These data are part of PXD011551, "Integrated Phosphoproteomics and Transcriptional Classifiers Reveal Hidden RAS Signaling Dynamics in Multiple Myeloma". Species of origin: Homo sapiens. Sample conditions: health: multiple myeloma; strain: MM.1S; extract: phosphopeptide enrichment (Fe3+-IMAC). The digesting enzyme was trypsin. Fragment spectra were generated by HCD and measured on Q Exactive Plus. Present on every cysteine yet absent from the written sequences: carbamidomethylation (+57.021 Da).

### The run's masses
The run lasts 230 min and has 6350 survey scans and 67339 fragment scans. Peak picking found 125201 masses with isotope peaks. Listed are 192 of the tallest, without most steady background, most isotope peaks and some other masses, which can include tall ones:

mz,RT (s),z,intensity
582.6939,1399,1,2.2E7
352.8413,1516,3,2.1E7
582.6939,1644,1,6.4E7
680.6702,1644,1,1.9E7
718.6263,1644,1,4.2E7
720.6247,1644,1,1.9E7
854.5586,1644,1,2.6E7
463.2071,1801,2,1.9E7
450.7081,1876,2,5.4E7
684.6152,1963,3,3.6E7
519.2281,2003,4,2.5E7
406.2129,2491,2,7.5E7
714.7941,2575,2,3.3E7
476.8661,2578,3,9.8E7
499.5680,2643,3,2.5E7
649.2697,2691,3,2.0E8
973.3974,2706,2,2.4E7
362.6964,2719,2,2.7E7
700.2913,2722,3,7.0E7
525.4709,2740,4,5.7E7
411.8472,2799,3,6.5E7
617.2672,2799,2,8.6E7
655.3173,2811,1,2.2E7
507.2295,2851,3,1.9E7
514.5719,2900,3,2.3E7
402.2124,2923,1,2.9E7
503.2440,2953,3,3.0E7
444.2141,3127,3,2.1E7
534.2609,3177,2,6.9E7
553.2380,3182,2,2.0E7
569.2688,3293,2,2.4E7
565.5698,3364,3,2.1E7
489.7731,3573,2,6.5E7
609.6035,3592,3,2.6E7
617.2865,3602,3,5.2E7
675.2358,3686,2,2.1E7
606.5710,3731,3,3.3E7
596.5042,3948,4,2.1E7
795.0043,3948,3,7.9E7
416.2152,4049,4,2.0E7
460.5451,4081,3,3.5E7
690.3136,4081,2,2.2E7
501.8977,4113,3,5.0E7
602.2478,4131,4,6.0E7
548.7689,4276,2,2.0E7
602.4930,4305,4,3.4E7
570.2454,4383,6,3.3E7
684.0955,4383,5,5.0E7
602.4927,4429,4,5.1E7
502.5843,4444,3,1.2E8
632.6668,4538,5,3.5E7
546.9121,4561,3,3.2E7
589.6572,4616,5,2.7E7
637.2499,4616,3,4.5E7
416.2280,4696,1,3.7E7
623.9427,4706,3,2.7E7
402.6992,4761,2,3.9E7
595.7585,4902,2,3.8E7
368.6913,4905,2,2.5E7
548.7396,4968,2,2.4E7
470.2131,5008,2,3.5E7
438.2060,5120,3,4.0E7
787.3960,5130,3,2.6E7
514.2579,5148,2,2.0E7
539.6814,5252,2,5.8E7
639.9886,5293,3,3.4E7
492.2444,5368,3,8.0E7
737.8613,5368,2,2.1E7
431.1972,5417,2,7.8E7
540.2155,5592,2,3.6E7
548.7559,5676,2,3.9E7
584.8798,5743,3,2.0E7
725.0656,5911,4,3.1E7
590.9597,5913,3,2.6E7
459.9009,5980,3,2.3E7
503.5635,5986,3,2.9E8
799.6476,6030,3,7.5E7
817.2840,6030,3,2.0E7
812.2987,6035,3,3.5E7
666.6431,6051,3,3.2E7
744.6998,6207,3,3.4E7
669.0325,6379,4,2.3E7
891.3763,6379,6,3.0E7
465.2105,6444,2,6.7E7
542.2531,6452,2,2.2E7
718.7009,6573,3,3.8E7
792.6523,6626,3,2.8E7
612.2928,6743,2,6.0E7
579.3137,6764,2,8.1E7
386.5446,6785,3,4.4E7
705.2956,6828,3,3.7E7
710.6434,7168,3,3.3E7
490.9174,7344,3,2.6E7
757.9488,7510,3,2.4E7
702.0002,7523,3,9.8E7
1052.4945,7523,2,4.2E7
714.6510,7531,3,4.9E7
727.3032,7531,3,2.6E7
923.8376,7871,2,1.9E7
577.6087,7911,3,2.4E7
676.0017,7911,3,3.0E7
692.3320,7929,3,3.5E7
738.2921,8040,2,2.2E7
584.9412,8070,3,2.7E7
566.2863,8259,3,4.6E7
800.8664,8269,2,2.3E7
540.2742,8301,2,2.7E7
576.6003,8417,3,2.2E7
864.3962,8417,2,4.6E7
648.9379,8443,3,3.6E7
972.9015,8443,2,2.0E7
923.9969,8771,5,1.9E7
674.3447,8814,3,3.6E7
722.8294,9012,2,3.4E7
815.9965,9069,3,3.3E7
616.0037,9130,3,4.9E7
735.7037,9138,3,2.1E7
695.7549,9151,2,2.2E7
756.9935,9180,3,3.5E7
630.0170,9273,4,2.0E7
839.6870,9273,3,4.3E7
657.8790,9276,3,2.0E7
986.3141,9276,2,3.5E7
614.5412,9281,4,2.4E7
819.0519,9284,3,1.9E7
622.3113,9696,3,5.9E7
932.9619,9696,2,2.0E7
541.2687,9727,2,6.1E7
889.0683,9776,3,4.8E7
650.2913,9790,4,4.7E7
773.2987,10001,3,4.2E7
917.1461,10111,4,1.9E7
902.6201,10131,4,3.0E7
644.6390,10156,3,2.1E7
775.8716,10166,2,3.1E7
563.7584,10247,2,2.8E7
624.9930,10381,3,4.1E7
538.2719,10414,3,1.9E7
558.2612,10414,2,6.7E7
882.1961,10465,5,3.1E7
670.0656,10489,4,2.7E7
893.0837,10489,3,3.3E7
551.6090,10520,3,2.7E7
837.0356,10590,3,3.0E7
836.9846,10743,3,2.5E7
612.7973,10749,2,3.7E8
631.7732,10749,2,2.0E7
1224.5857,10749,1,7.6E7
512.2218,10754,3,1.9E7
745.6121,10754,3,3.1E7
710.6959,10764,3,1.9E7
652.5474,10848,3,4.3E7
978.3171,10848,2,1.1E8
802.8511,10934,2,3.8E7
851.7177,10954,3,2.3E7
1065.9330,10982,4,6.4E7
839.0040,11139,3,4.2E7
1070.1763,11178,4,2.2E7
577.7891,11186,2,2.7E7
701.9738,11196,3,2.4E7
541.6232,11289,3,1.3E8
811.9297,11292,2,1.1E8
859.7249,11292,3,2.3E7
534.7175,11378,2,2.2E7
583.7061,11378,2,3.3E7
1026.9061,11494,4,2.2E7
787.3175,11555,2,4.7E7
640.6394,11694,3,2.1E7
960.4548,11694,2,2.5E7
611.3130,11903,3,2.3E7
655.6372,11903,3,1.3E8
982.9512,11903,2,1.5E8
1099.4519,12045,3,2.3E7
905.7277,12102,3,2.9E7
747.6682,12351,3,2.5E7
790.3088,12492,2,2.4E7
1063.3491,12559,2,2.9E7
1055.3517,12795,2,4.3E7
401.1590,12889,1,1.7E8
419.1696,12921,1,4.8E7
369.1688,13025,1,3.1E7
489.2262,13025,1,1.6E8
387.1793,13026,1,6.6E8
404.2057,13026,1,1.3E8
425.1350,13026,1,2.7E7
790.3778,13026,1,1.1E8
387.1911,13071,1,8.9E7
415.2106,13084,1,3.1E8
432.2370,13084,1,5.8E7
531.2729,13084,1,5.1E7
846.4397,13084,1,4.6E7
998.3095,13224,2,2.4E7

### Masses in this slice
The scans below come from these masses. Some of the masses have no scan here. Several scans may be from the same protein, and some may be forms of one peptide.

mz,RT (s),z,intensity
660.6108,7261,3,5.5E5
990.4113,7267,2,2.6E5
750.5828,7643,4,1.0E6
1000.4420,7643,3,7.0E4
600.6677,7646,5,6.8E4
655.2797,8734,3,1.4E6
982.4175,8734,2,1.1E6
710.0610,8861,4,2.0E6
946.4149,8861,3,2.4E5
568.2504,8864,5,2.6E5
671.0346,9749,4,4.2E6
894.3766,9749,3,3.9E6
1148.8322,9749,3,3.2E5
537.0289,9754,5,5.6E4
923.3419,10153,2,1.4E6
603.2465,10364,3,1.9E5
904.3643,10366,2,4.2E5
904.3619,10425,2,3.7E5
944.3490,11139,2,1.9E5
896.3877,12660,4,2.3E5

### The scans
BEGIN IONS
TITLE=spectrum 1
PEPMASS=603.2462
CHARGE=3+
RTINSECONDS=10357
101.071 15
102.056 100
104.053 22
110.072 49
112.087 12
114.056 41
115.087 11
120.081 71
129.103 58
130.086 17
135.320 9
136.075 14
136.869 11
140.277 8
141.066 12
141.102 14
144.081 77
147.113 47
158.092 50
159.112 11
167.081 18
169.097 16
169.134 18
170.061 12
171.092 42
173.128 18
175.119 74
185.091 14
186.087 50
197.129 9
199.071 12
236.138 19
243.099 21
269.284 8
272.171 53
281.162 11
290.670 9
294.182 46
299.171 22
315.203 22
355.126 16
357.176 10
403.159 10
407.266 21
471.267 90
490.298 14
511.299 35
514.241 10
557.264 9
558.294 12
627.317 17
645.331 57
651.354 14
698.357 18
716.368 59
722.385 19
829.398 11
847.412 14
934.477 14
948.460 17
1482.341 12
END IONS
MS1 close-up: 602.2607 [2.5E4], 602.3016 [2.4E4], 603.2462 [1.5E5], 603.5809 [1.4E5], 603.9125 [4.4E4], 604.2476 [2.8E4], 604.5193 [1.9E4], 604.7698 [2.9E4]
Possible sequences: {"(ac)-AESSES(ph)FTMASSPAQR": "40%", "(ac)-AESS(ph)ESFTMASSPAQR": "35%", "(ac)-AES(ph)SESFTMASSPAQR": "20%"}
Same sequence; the site is what is uncertain.
Explained peaks (first sequence):
- 102.056: Imm-E
- 471.267: y(4)
- 175.119: y(1)
- 120.081: Imm-F
- 716.368: y(7)
- 645.331: y(6)
- 158.092: y(1)-NH3
- 114.056: b(1)
- 104.053: Imm-M
- 243.099: b(2)
- 236.138: y(4) 2+
- 698.357: y(7)-H2O
- 948.460: y(9)
- 627.317: y(6)-H2O
- 101.071: Imm-Q
- 847.412: y(8)
- 112.087: Imm-R-NH3
- 558.294: y(5)
- 829.398: y(8)-H2O

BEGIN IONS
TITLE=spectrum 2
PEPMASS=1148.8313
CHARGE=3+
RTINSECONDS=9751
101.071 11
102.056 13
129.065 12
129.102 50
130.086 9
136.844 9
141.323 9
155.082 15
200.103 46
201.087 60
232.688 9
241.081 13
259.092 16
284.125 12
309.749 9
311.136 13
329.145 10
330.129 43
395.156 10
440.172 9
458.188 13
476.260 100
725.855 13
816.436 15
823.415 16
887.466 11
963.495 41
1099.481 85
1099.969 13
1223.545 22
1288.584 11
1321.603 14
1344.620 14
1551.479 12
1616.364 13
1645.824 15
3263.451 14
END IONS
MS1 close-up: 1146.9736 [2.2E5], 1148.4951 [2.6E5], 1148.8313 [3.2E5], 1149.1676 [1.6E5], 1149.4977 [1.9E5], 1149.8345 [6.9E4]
Possible sequences: {"GAAEEAELEDS(ph)DDEEKPVKQDDFPKDFGPR via the M+1 peak": "90%"}
Explained peaks:
- 476.260: y(4)
- 201.087: int. AE
- 200.103: b(3)
- 330.129: int. AEE
- 963.495: y(8)
- 1223.545: y(21)-H3PO4 2+
- 823.415: y(14) 2+
- 259.092: int. EE
- 155.082: int. GP
- 816.436: y(7)
- 1645.824: y(14)
- 1321.603: y(11)
- 1344.620: y(23)-H3PO4 2+
- 311.136: b(4)-H2O
- 241.081: int. EE-H2O
- 458.188: b(5)
- 102.056: Imm-E
- 129.065: b(2)
- 101.071: a(2)
- 887.466: y(15) 2+
- 329.145: b(4)
- 440.172: b(5)-H2O

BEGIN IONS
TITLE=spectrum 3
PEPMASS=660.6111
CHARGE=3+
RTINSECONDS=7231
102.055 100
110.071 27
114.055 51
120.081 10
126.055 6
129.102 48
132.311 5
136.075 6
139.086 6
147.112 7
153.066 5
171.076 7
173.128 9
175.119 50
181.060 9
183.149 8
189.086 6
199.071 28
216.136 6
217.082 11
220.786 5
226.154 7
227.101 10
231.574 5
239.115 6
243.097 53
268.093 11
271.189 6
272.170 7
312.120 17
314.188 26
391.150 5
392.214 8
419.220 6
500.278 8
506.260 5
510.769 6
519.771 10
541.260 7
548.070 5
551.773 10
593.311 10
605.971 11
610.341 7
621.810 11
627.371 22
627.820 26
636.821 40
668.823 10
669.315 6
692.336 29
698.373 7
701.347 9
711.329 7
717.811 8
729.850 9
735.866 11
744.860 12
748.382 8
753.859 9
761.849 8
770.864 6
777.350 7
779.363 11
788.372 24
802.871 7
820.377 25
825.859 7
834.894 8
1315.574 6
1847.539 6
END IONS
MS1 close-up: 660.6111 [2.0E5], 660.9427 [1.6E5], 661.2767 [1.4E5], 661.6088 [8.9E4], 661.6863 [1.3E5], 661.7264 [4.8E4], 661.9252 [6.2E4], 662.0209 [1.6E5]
Possible sequences: {"(ac)-AESSESFTM(ox)ASS(ph)PAQRR": "80%", "(ac)-AESSESFTM(ox)AS(ph)SPAQRR": "15%"}
Same sequence; the site is what is uncertain.
Explained peaks (first sequence):
- 102.055: Imm-E
- 243.097: b(2)
- 114.055: b(1)
- 175.119: y(1)
- 314.188: y(5) 2+
- 820.377: y(15)-H3PO4 2+
- 627.371: y(5)
- 312.120: b(3)-H2O
- 668.823: y(12)-H3PO4 2+
- 120.081: Imm-F
- 551.773: y(10)-H3PO4 2+
- 392.214: y(7)-H3PO4 2+
- 717.811: y(12) 2+
- 610.341: y(5)-NH3
- 825.859: y(14) 2+
- 777.350: y(6)-NH3

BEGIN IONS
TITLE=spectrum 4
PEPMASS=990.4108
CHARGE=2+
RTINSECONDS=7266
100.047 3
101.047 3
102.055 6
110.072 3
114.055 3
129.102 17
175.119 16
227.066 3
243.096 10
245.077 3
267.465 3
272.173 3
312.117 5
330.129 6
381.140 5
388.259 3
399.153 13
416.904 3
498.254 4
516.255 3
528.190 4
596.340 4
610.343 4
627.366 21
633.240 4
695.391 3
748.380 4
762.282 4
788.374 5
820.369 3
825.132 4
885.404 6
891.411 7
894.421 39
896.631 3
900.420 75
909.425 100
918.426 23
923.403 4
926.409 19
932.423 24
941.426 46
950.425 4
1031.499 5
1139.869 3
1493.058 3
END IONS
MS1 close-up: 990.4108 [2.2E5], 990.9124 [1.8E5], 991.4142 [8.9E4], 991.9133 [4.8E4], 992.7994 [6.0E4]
Possible sequences: {"(ac)-AESSESFTM(ox)ASS(ph)PAQRR": "75%", "(ac)-AESSESFTM(ox)AS(ph)SPAQRR": "5%"}
Same sequence; the site is what is uncertain.
Explained peaks (first sequence):
- 941.426: p-H3PO4 2+
- 627.366: y(5)
- 175.119: y(1)
- 399.153: b(4)-H2O
- 243.096: b(2)
- 330.129: b(3)
- 102.055: Imm-E
- 312.117: b(3)-H2O
- 528.190: b(5)-H2O
- 610.343: y(5)-NH3
- 762.282: b(7)-H2O
- 633.240: b(6)
- 114.055: b(1)
- 820.369: y(15)-H3PO4 2+

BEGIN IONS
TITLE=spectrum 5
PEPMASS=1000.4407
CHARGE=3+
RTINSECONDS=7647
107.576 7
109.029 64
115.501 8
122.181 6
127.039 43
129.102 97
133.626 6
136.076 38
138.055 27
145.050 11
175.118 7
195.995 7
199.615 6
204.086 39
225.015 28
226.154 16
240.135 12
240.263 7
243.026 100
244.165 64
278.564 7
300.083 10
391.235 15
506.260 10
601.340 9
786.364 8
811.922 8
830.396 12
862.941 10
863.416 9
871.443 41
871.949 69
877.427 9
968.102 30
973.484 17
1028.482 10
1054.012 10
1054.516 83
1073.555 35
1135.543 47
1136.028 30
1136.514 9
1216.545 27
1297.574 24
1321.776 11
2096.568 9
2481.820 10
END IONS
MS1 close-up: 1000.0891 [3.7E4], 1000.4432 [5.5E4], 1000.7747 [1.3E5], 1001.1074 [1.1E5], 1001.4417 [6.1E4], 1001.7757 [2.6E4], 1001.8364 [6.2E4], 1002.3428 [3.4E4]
Possible sequences: {"KGAAEEAELEDS(ph)DDEEKPVKQDDFPK": "90%"}
Explained peaks:
- 129.102: y(1)-H2O
- 244.165: y(2)
- 1073.555: y(9)
- 226.154: y(2)-H2O
- 391.235: y(3)
- 240.135: b(3)-NH3
- 506.260: y(4)
- 1028.482: b(10)
- 601.340: y(10) 2+
- 877.427: y(7)
- 786.364: b(8)

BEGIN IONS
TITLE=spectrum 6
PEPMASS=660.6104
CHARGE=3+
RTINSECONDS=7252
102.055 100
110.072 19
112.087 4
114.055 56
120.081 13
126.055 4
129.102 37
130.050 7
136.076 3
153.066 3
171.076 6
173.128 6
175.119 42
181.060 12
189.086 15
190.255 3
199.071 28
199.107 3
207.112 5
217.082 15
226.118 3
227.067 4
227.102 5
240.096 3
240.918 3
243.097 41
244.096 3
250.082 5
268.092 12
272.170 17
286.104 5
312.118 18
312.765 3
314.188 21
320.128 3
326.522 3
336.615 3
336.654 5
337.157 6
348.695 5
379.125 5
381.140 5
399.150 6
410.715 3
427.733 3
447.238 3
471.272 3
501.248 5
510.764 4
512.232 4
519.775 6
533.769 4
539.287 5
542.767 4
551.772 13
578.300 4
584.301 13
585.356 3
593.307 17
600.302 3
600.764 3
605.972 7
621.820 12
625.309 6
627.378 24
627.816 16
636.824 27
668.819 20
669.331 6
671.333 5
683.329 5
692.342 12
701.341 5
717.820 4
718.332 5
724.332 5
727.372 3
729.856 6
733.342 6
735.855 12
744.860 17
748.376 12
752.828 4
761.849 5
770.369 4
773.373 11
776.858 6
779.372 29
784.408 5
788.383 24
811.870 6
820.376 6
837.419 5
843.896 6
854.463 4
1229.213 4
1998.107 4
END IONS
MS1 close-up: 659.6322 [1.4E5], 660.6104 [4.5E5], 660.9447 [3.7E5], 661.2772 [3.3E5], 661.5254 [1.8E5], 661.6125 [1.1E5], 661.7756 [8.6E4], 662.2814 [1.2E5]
Possible sequences: {"(ac)-AESSESFTM(ox)ASS(ph)PAQRR": "95%"}
Explained peaks:
- 102.055: Imm-E
- 114.055: b(1)
- 175.119: y(1)
- 243.097: b(2)
- 627.378: y(5)
- 314.188: y(5) 2+
- 668.819: y(12)-H3PO4 2+
- 312.118: b(3)-H2O
- 120.081: Imm-F
- 551.772: y(10)-H3PO4 2+
- 399.150: b(4)-H2O
- 820.376: y(15)-H3PO4 2+
- 733.342: y(13)-H3PO4 2+
- 776.858: y(14)-H3PO4 2+
- 625.309: y(11)-H3PO4 2+
- 501.248: y(9)-H3PO4 2+
- 348.695: y(6)-H3PO4 2+
- 717.820: y(12) 2+
- 112.087: Imm-R-NH3
- 854.463: y(8)-H3PO4
- 427.733: y(8)-H3PO4 2+
- 320.128: int. TM(ox)A
- 600.764: y(10) 2+

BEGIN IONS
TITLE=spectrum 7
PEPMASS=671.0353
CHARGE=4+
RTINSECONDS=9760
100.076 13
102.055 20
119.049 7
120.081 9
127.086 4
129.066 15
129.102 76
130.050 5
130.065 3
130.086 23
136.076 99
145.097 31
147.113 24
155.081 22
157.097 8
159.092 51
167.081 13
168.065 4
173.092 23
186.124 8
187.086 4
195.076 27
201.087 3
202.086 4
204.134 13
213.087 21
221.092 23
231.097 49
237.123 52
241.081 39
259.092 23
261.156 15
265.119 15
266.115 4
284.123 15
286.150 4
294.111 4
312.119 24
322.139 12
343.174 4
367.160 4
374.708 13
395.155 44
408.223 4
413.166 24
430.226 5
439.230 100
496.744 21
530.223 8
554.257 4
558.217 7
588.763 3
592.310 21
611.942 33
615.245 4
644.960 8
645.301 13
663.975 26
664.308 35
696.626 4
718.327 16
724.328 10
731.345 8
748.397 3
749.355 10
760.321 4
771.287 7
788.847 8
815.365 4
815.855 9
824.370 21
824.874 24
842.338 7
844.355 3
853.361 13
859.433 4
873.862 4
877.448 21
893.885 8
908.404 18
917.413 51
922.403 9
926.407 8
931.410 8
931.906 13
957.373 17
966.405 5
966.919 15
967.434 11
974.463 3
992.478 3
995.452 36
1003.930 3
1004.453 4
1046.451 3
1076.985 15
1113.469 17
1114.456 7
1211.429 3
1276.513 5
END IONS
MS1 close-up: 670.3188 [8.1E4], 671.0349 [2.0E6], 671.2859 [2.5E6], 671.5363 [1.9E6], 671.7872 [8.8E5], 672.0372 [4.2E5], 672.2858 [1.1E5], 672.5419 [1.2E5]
Possible sequences: {"EEATYGVWAERDS(ph)DDERPSFGGK": "99%"}
Explained peaks:
- 439.230: y(8) 2+
- 136.076: Imm-Y
- 129.102: y(1)-H2O
- 237.123: int. TY-CO
- 159.092: Imm-W
- 917.413: y(16)-H3PO4 2+
- 231.097: a(2)
- 241.081: b(2)-H2O
- 995.452: y(18)-H3PO4 2+
- 145.097: int. AT-CO
- 413.166: b(4)-H2O
- 824.874: y(15)-H3PO4 2+ isotope
- 312.119: b(3)-H2O
- 147.113: y(1)
- 259.092: b(2)
- 130.086: y(1)-NH3
- 221.092: int. YG
- 173.092: int. AT
- 155.081: int. AT-H2O
- 824.370: y(15)-H3PO4 2+
- 592.310: y(6)
- 496.744: y(9) 2+
- 877.448: y(8)
- 102.055: a(1)
- 261.156: y(3)
- 1076.985: y(19)-H3PO4 2+
- 265.119: int. TY
- 204.134: y(2)
- 374.708: y(7) 2+
- 322.139: int. TYG
- 724.328: y(13)-H3PO4 2+
- 120.081: Imm-F
- 788.847: y(14)-H3PO4 2+
- 186.124: y(2)-H2O
- 157.097: int. GV
- 430.226: y(8)-H2O 2+
- 966.405: y(16) 2+
- 286.150: int. ER
- 343.174: int. GVW
- 859.433: y(8)-H2O
- 554.257: y(10) 2+
- 696.626: y(18) 3+
- 408.223: y(4)
- 201.087: int. EA
- 974.463: y(9)-H2O
- 588.763: y(11)-H3PO4 2+
- 992.478: y(9)

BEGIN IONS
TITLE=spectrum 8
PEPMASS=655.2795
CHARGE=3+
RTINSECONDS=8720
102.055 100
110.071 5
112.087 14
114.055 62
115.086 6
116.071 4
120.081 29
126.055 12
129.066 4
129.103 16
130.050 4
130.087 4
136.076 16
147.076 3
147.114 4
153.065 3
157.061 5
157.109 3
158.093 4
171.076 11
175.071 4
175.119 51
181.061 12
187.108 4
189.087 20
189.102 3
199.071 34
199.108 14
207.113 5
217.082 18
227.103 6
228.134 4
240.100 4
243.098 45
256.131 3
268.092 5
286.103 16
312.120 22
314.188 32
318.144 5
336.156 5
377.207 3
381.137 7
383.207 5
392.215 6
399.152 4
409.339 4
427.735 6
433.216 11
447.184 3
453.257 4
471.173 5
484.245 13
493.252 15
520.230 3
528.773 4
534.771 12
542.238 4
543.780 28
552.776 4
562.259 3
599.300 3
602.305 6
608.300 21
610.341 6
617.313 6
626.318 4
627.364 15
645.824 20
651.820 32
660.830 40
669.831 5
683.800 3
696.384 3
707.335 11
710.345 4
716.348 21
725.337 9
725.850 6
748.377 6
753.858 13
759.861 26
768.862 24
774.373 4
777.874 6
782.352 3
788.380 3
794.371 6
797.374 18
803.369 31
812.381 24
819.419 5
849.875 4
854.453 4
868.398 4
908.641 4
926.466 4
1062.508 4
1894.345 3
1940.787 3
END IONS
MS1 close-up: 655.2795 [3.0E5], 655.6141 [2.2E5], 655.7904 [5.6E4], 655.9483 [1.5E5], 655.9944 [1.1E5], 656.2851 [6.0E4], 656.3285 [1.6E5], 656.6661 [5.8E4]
Relative to scan 6, the neutral mass is about 15.99 Da lighter. Recurring here: scan 6's b(1), b(2), y(1), y(5) and y(5) 2+.
Possible sequences: {"(ac)-AESSESFTMASS(ph)PAQRR": "95%"}
Explained peaks:
- 102.055: Imm-E
- 114.055: b(1)
- 175.119: y(1)
- 243.098: b(2)
- 660.830: y(12)-H3PO4 2+
- 314.188: y(5) 2+
- 120.081: Imm-F
- 543.780: y(10)-H3PO4 2+
- 768.862: y(14)-H3PO4 2+
- 812.381: y(15)-H3PO4 2+
- 312.120: b(3)-H2O
- 493.252: y(9)-H3PO4 2+
- 627.364: y(5)
- 112.087: Imm-R-NH3
- 725.337: y(13)-H3PO4 2+
- 617.313: y(11)-H3PO4 2+
- 610.341: y(5)-NH3
- 427.735: y(8)-H3PO4 2+
- 392.215: y(7)-H3PO4 2+
- 794.371: y(6)
- 336.156: int. SFT
- 318.144: int. SFT-H2O
- 854.453: y(8)-H3PO4
- 542.238: y(9) 2+
- 158.093: y(1)-NH3
- 453.257: int. PAQR
- 399.152: b(4)-H2O
- 696.384: y(6)-H3PO4
- 157.109: y(1)-H2O

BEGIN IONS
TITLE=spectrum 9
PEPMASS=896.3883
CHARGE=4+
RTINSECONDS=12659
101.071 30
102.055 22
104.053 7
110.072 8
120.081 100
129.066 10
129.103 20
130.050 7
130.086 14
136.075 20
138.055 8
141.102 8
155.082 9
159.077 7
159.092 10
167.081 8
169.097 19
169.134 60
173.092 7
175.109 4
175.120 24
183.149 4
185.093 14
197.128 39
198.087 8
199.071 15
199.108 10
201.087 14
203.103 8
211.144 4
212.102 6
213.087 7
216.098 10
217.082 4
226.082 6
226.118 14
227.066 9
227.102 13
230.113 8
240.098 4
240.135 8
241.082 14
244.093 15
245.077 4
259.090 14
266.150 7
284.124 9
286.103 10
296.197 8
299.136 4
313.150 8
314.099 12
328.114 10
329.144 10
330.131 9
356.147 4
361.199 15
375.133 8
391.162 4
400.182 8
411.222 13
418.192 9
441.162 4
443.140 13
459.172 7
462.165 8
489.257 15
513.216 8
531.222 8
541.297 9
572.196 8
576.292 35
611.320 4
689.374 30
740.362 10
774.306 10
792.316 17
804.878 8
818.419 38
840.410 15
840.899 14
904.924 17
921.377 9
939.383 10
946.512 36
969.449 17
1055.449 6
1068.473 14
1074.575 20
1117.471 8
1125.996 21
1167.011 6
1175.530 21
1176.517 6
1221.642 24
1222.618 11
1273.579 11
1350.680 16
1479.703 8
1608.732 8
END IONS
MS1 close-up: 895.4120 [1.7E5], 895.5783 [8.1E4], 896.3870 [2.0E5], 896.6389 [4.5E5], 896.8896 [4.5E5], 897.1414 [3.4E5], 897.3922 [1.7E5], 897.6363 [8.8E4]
Possible sequences: {"TTQSMQDFPVVDS(ph)EEEAEEEFQKELSQWR": "99%"}
Explained peaks:
- 120.081: Imm-F
- 169.134: int. PV-CO
- 197.128: int. PV
- 818.419: y(6)
- 946.512: y(7)
- 576.292: y(4)
- 689.374: y(5)
- 101.071: Imm-Q
- 1221.642: y(9)
- 175.120: y(1)
- 102.055: Imm-E
- 1175.530: y(19)-H3PO4 2+
- 1125.996: y(18)-H3PO4 2+
- 1074.575: y(8)
- 904.924: y(14) 2+
- 792.316: b(7)
- 969.449: y(15) 2+
- 1350.680: y(10)
- 361.199: y(2)
- 489.257: y(3)
- 840.410: y(13) 2+
- 244.093: int. QD
- 185.093: b(2)-H2O
- 1068.473: y(17)-H3PO4 2+
- 201.087: int. EA
- 411.222: int. PVVD
- 1273.579: y(21)-H3PO4 2+
- 740.362: y(11) 2+
- 216.098: int. QS
- 159.092: Imm-W
- 939.383: b(8)
- 774.306: b(7)-H2O
- 330.131: int. EEA
- 921.377: b(8)-H2O
- 418.192: b(4)
- 203.103: b(2)
- 1479.703: y(11)
- 198.087: int. QS-H2O
- 296.197: int. PVV
- 375.133: int. MQD
- 1117.471: y(17) 2+
- 531.222: b(5)-H2O
- 230.113: int. TQ
- 313.150: b(3)-H2O
- 400.182: b(4)-H2O
- 462.165: int. SMQD
- 804.878: y(12) 2+
- 459.172: int. EEEA
- 104.053: Imm-M
- 173.092: int. EA-CO
- 212.102: int. TQ-H2O
- 611.320: y(9) 2+
- 391.162: int. QDF
- 175.109: a(2)

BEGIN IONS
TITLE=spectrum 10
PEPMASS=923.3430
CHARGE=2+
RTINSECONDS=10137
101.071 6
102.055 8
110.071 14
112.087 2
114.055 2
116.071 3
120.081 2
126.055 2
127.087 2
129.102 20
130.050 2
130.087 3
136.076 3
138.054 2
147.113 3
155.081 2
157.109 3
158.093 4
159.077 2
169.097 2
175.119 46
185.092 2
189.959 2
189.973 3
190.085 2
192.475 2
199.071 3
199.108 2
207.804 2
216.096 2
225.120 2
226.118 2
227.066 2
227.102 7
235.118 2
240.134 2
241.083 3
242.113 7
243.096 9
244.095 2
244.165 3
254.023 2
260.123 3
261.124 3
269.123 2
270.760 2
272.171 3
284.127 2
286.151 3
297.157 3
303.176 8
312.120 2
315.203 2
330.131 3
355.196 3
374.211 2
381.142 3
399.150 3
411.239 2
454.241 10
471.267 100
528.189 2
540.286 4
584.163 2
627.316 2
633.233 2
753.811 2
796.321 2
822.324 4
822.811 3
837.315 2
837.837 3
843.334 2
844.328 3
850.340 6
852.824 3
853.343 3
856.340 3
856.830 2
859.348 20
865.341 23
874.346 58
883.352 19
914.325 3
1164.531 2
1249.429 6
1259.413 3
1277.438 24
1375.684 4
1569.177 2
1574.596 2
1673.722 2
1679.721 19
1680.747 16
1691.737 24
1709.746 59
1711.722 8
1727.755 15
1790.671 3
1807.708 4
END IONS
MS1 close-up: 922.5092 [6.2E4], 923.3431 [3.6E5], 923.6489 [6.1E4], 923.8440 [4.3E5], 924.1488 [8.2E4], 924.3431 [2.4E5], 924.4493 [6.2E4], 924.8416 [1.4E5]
Possible sequences: {"AESS(ph)ESFTMASS(ph)PAQR": "50%", "AES(ph)SESFTMASS(ph)PAQR": "35%"}
Same sequence; the site is what is uncertain.
Explained peaks (first sequence):
- 471.267: y(4)
- 874.346: p-H3PO4 2+
- 175.119: y(1)
- 1277.438: b(12)-H3PO4
- 454.241: y(4)-NH3
- 102.055: Imm-E
- 303.176: y(2)
- 101.071: Imm-Q
- 540.286: y(5)-H3PO4
- 158.093: y(1)-NH3
- 297.157: int. PAQ
- 286.151: y(2)-NH3
- 914.325: p-H2O 2+
- 260.123: a(3)
- 157.109: y(1)-H2O
- 1164.531: y(11)-H3PO4
- 796.321: y(7)
- 120.081: Imm-F
- 374.211: y(3)
- 584.163: b(5)
- 627.316: y(6)-H3PO4
- 112.087: Imm-R-NH3

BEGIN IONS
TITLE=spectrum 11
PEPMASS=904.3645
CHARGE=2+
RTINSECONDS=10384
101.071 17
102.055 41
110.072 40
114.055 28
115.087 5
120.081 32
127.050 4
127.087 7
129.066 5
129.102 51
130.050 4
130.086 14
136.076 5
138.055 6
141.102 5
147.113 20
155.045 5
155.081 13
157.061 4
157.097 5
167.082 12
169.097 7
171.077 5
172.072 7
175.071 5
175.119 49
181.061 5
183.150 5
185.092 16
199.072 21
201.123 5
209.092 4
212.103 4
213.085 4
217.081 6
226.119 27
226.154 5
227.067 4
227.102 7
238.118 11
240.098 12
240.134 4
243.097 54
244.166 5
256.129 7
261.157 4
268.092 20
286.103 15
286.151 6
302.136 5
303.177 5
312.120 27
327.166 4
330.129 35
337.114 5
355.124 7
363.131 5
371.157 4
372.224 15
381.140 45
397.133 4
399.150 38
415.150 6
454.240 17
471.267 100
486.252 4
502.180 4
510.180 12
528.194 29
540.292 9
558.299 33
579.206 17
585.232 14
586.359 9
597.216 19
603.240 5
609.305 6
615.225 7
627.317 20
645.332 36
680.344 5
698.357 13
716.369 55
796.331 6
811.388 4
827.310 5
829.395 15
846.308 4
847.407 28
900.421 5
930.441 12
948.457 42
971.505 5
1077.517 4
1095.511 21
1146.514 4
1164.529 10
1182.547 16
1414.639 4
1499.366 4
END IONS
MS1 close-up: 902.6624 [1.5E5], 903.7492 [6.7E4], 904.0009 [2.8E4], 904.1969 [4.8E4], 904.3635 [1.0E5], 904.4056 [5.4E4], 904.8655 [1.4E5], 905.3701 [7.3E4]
Relative to scan 8, the neutral mass is about 156.10 Da lighter. Shared peaks include scan 8's b(1), b(2) and y(1). Moved by the same mass: that scan's y(5) to 471.267 (y(4) here).
Possible sequences: {"(ac)-AESS(ph)ESFTMASSPAQR": "85%", "(ac)-AESSES(ph)FTMASSPAQR": "10%", "(ac)-AES(ph)SESFTMASSPAQR": "5%"}
Same sequence; the site is what is uncertain.
Explained peaks (first sequence):
- 471.267: y(4)
- 716.369: y(7)
- 243.097: b(2)
- 175.119: y(1)
- 948.457: y(9)
- 102.055: Imm-E
- 399.150: b(4)-H3PO4
- 645.332: y(6)
- 330.129: b(3)
- 558.299: y(5)
- 120.081: Imm-F
- 528.194: b(5)-H3PO4
- 114.055: b(1)
- 847.407: y(8)
- 312.120: b(3)-H2O
- 199.072: int. ES-H2O
- 627.317: y(6)-H2O
- 454.240: y(4)-NH3
- 101.071: Imm-Q
- 1182.547: y(11)
- 185.092: int. SP
- 829.395: y(8)-H2O
- 698.357: y(7)-H2O
- 167.082: int. SP-H2O
- 930.441: y(9)-H2O
- 238.118: int. SPA-H2O
- 540.292: y(5)-H2O
- 169.097: int. PA
- 256.129: int. SPA
- 615.225: b(6)-H3PO4
- 217.081: int. ES
- 286.151: y(2)-NH3
- 175.071: int. SS
- 302.136: a(3)
- 157.097: int. SP-CO
- 141.102: int. PA-CO
- 303.177: y(2)
- 157.061: int. SS-H2O
- 1077.517: y(10)-H2O

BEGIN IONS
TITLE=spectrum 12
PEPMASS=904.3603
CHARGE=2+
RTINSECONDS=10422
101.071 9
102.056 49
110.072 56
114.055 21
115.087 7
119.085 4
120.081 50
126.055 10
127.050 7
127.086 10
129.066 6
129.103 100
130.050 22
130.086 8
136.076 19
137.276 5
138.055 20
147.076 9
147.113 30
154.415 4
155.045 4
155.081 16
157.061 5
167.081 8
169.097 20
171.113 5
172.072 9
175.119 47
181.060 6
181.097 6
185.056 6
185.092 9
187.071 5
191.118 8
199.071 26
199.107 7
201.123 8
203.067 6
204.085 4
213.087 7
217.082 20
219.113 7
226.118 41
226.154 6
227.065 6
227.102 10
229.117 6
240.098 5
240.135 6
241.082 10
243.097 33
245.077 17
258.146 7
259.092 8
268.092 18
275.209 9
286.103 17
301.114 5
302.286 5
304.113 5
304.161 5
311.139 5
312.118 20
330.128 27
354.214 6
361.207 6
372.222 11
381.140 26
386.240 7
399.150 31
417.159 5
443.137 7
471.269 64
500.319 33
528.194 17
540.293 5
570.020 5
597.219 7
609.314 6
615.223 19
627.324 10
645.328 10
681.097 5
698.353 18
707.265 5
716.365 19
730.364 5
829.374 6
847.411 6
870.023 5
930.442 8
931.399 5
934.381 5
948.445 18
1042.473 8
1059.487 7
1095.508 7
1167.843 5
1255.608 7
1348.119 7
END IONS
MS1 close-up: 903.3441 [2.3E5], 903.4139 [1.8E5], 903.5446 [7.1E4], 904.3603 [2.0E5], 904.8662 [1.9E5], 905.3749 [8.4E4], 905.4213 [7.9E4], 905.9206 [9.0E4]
The same precursor as scan 11. A modification may sit on another residue here, which would move the fragments between the two sites. The peaks in common include that scan's b(2), b(3), y(1), y(4), y(6), y(7), y(8) and y(9).
Possible sequences: {"(ac)-AESSES(ph)FTMASSPAQR": "85%", "(ac)-AESS(ph)ESFTMASSPAQR": "10%"}
Same sequence; the site is what is uncertain.
Explained peaks (first sequence):
- 471.269: y(4)
- 120.081: Imm-F
- 102.056: Imm-E
- 175.119: y(1)
- 243.097: b(2)
- 399.150: b(4)-H2O
- 330.128: b(3)
- 114.055: b(1)
- 312.118: b(3)-H2O
- 716.365: y(7)
- 615.223: b(6)-H3PO4
- 948.445: y(9)
- 698.353: y(7)-H2O
- 528.194: b(5)-H2O
- 286.103: int. ESS-H2O
- 627.324: y(6)-H2O
- 645.328: y(6)
- 101.071: Imm-Q
- 930.442: y(9)-H2O
- 1095.508: y(10)
- 847.411: y(8)
- 417.159: b(4)
- 540.293: y(5)-H2O
- 304.113: int. ESS

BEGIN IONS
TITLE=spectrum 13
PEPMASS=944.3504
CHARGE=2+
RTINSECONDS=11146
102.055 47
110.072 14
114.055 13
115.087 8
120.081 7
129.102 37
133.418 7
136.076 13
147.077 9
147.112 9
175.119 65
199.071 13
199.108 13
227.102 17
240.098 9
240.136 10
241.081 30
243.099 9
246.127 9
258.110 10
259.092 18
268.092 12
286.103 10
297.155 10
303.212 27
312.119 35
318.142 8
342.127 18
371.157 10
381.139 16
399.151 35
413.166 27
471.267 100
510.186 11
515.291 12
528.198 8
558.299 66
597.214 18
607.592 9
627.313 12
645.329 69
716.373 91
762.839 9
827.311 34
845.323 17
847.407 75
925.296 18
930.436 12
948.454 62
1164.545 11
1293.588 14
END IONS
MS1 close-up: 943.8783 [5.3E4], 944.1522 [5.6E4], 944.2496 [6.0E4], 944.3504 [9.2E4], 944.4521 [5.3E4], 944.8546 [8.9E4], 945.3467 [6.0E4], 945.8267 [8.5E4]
Against scan 11, the neutral mass is about 79.97 Da heavier. Recurring here: scan 11's b(2), y(1), y(4), y(5), y(6), y(7), y(8) and y(9).
Possible sequences: {"(ac)-AES(ph)SES(ph)FTMASSPAQR": "75%", "(ac)-AESS(ph)ES(ph)FTMASSPAQR": "25%"}
Same sequence; the site is what is uncertain.
Explained peaks (first sequence):
- 471.267: y(4)
- 716.373: y(7)
- 847.407: y(8)
- 645.329: y(6)
- 558.299: y(5)
- 175.119: y(1)
- 948.454: y(9)
- 102.055: Imm-E
- 399.151: b(4)-H3PO4
- 312.119: b(3)-H3PO4
- 1293.588: y(12)-H3PO4
- 114.055: b(1)
- 627.313: y(6)-H2O
- 930.436: y(9)-H2O
- 1164.545: y(11)-H3PO4
- 297.155: int. PAQ
- 243.099: b(2)
- 528.198: b(5)-H3PO4
- 120.081: Imm-F

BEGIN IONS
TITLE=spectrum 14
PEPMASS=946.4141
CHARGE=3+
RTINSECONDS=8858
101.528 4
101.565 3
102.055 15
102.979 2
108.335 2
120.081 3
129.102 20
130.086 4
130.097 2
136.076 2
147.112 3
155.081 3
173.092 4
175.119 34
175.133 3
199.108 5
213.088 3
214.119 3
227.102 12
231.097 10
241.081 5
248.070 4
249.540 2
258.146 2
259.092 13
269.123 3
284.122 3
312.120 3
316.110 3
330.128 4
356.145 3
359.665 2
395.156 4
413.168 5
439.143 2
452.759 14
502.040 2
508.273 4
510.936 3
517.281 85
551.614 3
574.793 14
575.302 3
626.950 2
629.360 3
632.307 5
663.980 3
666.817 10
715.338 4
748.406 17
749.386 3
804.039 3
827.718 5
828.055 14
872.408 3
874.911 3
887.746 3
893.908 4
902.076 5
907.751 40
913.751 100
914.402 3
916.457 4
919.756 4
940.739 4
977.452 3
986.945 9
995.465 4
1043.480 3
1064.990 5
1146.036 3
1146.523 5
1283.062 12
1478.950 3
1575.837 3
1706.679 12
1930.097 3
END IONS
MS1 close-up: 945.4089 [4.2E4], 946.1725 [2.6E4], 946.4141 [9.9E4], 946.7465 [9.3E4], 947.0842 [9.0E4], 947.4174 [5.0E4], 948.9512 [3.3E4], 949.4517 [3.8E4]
Against scan 7, this peptide measures about 156.11 Da heavier. Recurring here: scan 7's b(2). Shifted by that mass, divided by the ion's charge: scan 7's y(6) to 748.406 (y(7) here), y(7) 2+ to 452.759 (y(8) 2+ here), y(8) 2+ to 517.281 (y(9) 2+ here), y(9) 2+ to 574.793 (y(10) 2+ here), y(10) 2+ to 632.307 (y(11) 2+ here).
Possible sequences: {"EEATYGVWAERDS(ph)DDERPSFGGKR": "90%"}
Explained peaks:
- 913.751: p-H3PO4 3+
- 517.281: y(9) 2+
- 175.119: y(1)
- 748.406: y(7)
- 102.055: a(1)
- 452.759: y(8) 2+
- 574.793: y(10) 2+
- 259.092: b(2)
- 1706.679: b(15)-H3PO4
- 1283.062: b(23)-H3PO4 2+
- 231.097: a(2)
- 666.817: y(12)-H3PO4 2+
- 632.307: y(11) 2+
- 413.168: b(4)-H2O
- 241.081: b(2)-H2O
- 940.739: p-NH3 3+
- 173.092: int. AT
- 508.273: y(9)-H2O 2+
- 995.465: y(17)-H3PO4 2+
- 330.128: b(3)
- 312.120: b(3)-H2O
- 120.081: Imm-F
- 155.081: int. AT-H2O
- 136.076: Imm-Y

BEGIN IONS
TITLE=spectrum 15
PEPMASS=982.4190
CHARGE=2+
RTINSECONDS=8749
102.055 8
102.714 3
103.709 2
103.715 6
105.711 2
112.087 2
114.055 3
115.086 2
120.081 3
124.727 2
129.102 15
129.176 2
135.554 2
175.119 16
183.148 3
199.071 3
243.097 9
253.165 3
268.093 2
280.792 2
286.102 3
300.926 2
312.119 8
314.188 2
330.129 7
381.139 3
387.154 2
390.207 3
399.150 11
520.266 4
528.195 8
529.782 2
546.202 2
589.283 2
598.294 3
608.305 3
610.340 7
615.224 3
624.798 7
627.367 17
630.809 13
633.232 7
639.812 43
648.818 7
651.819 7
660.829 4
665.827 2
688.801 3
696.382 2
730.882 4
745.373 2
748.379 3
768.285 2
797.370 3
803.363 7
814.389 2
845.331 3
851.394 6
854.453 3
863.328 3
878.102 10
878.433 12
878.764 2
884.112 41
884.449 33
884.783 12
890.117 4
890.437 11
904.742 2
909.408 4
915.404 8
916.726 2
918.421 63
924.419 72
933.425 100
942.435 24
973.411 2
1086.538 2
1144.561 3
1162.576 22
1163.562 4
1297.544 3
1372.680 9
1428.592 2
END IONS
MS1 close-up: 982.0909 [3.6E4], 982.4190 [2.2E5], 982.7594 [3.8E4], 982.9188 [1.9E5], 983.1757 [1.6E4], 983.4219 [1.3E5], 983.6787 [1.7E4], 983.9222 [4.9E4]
Same neutral mass as scan 8, at another charge and at about the same time. The peaks in common include that scan's b(1), b(2), y(1) and y(5).
Possible sequences: {"(ac)-AESSESFTMASS(ph)PAQRR": "95%"}
Explained peaks:
- 933.425: p-H3PO4 2+
- 627.367: y(5)
- 175.119: y(1)
- 399.150: b(4)-H2O
- 243.097: b(2)
- 102.055: Imm-E
- 312.119: b(3)-H2O
- 528.195: b(5)-H2O
- 610.340: y(5)-NH3
- 330.129: b(3)
- 633.232: b(6)
- 660.829: y(12)-H3PO4 2+
- 854.453: y(8)-H3PO4
- 120.081: Imm-F
- 615.224: b(6)-H2O
- 114.055: b(1)
- 1086.538: y(10)-H3PO4
- 973.411: p-H2O 2+
- 696.382: y(6)-H3PO4
- 112.087: Imm-R-NH3
- 546.202: b(5)

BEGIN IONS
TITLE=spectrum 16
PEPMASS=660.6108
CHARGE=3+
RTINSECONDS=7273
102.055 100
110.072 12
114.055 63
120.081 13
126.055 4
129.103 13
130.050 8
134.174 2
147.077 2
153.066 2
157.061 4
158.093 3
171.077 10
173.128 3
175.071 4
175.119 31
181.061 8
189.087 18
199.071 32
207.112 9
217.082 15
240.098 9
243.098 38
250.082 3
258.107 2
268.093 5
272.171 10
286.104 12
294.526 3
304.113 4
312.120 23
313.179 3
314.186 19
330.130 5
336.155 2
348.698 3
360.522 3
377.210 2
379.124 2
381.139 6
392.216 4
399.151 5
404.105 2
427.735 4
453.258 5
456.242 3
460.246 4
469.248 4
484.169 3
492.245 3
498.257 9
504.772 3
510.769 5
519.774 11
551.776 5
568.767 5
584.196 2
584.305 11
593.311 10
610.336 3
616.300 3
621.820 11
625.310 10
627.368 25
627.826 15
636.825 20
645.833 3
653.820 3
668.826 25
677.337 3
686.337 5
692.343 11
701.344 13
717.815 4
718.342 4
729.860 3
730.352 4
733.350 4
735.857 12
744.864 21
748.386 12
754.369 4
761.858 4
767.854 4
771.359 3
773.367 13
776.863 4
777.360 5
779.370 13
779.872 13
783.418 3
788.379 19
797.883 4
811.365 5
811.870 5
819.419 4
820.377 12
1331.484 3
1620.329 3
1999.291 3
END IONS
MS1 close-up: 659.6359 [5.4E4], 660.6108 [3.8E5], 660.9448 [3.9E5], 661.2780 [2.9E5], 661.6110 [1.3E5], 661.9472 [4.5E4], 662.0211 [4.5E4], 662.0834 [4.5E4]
Same precursor as scan 6 and at about the same time. Shared peaks include scan 6's b(1), b(2), y(1), y(5), y(5) 2+ and y(12) 2+.
Possible sequences: {"(ac)-AESSESFTM(ox)ASS(ph)PAQRR": "95%"}
Explained peaks:
- 102.055: Imm-E
- 114.055: b(1)
- 243.098: b(2)
- 175.119: y(1)
- 668.826: y(12)-H3PO4 2+
- 627.368: y(5)
- 312.120: b(3)-H2O
- 314.186: y(5) 2+
- 120.081: Imm-F
- 286.104: int. ESS-H2O
- 820.377: y(15)-H3PO4 2+
- 625.310: y(11)-H3PO4 2+
- 551.776: y(10)-H3PO4 2+
- 399.151: b(4)-H2O
- 453.258: int. PAQR
- 777.360: y(14)-H3PO4 2+ isotope
- 330.130: b(3)
- 304.113: int. ESS
- 427.735: y(8)-H3PO4 2+
- 717.815: y(12) 2+
- 776.863: y(14)-H3PO4 2+
- 392.216: y(7)-H3PO4 2+
- 733.350: y(13)-H3PO4 2+
- 348.698: y(6)-H3PO4 2+
- 158.093: y(1)-NH3
- 610.336: y(5)-NH3
- 783.418: y(7)-H3PO4
- 336.155: int. SFT

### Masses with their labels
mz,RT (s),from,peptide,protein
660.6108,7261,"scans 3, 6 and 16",(ac)-AESSESFTM(ox)ASS(ph)PAQRR,MCM2
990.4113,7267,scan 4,(ac)-AESSESFTM(ox)ASS(ph)PAQRR (site uncertain),MCM2
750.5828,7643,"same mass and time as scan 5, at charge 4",KGAAEEAELEDS(ph)DDEEKPVKQDDFPK,TFIP11
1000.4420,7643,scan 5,KGAAEEAELEDS(ph)DDEEKPVKQDDFPK,TFIP11
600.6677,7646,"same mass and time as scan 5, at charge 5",KGAAEEAELEDS(ph)DDEEKPVKQDDFPK,TFIP11
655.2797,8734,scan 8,(ac)-AESSESFTMASS(ph)PAQRR,MCM2
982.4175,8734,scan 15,(ac)-AESSESFTMASS(ph)PAQRR,MCM2
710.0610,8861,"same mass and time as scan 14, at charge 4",EEATYGVWAERDS(ph)DDERPSFGGKR,TFIP11
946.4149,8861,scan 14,EEATYGVWAERDS(ph)DDERPSFGGKR,TFIP11
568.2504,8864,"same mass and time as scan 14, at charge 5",EEATYGVWAERDS(ph)DDERPSFGGKR,TFIP11
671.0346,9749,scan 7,EEATYGVWAERDS(ph)DDERPSFGGK,TFIP11
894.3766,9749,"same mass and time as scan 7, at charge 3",EEATYGVWAERDS(ph)DDERPSFGGK,TFIP11
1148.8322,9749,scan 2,GAAEEAELEDS(ph)DDEEKPVKQDDFPKDFGPR via the M+1 peak,TFIP11
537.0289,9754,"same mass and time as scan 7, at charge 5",EEATYGVWAERDS(ph)DDERPSFGGK,TFIP11
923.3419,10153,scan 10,AESS(ph)ESFTMASS(ph)PAQR (site uncertain),MCM2
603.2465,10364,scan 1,(ac)-AESSES(ph)FTMASSPAQR (site uncertain),MCM2
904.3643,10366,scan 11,(ac)-AESS(ph)ESFTMASSPAQR (site uncertain),MCM2
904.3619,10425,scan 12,(ac)-AESSES(ph)FTMASSPAQR (site uncertain),MCM2
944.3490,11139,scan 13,(ac)-AES(ph)SES(ph)FTMASSPAQR (site uncertain),MCM2
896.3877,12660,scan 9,TTQSMQDFPVVDS(ph)EEEAEEEFQKELSQWR,TFIP11

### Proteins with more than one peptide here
- Scans 1, 3, 4, 6, 8, 10, 11, 12, 13, 15 and 16: 2 peptides of DNA replication licensing factor MCM2 (MCM2, P49736). These scans cover residues 2-18 of its 904 residues.
- Scans 2, 5, 7, 9 and 14: 5 peptides of Tuftelin-interacting protein 11 (TFIP11, Q9UBB9). These scans cover residues 47-70, 87-117 and 198-226 of its 837 residues.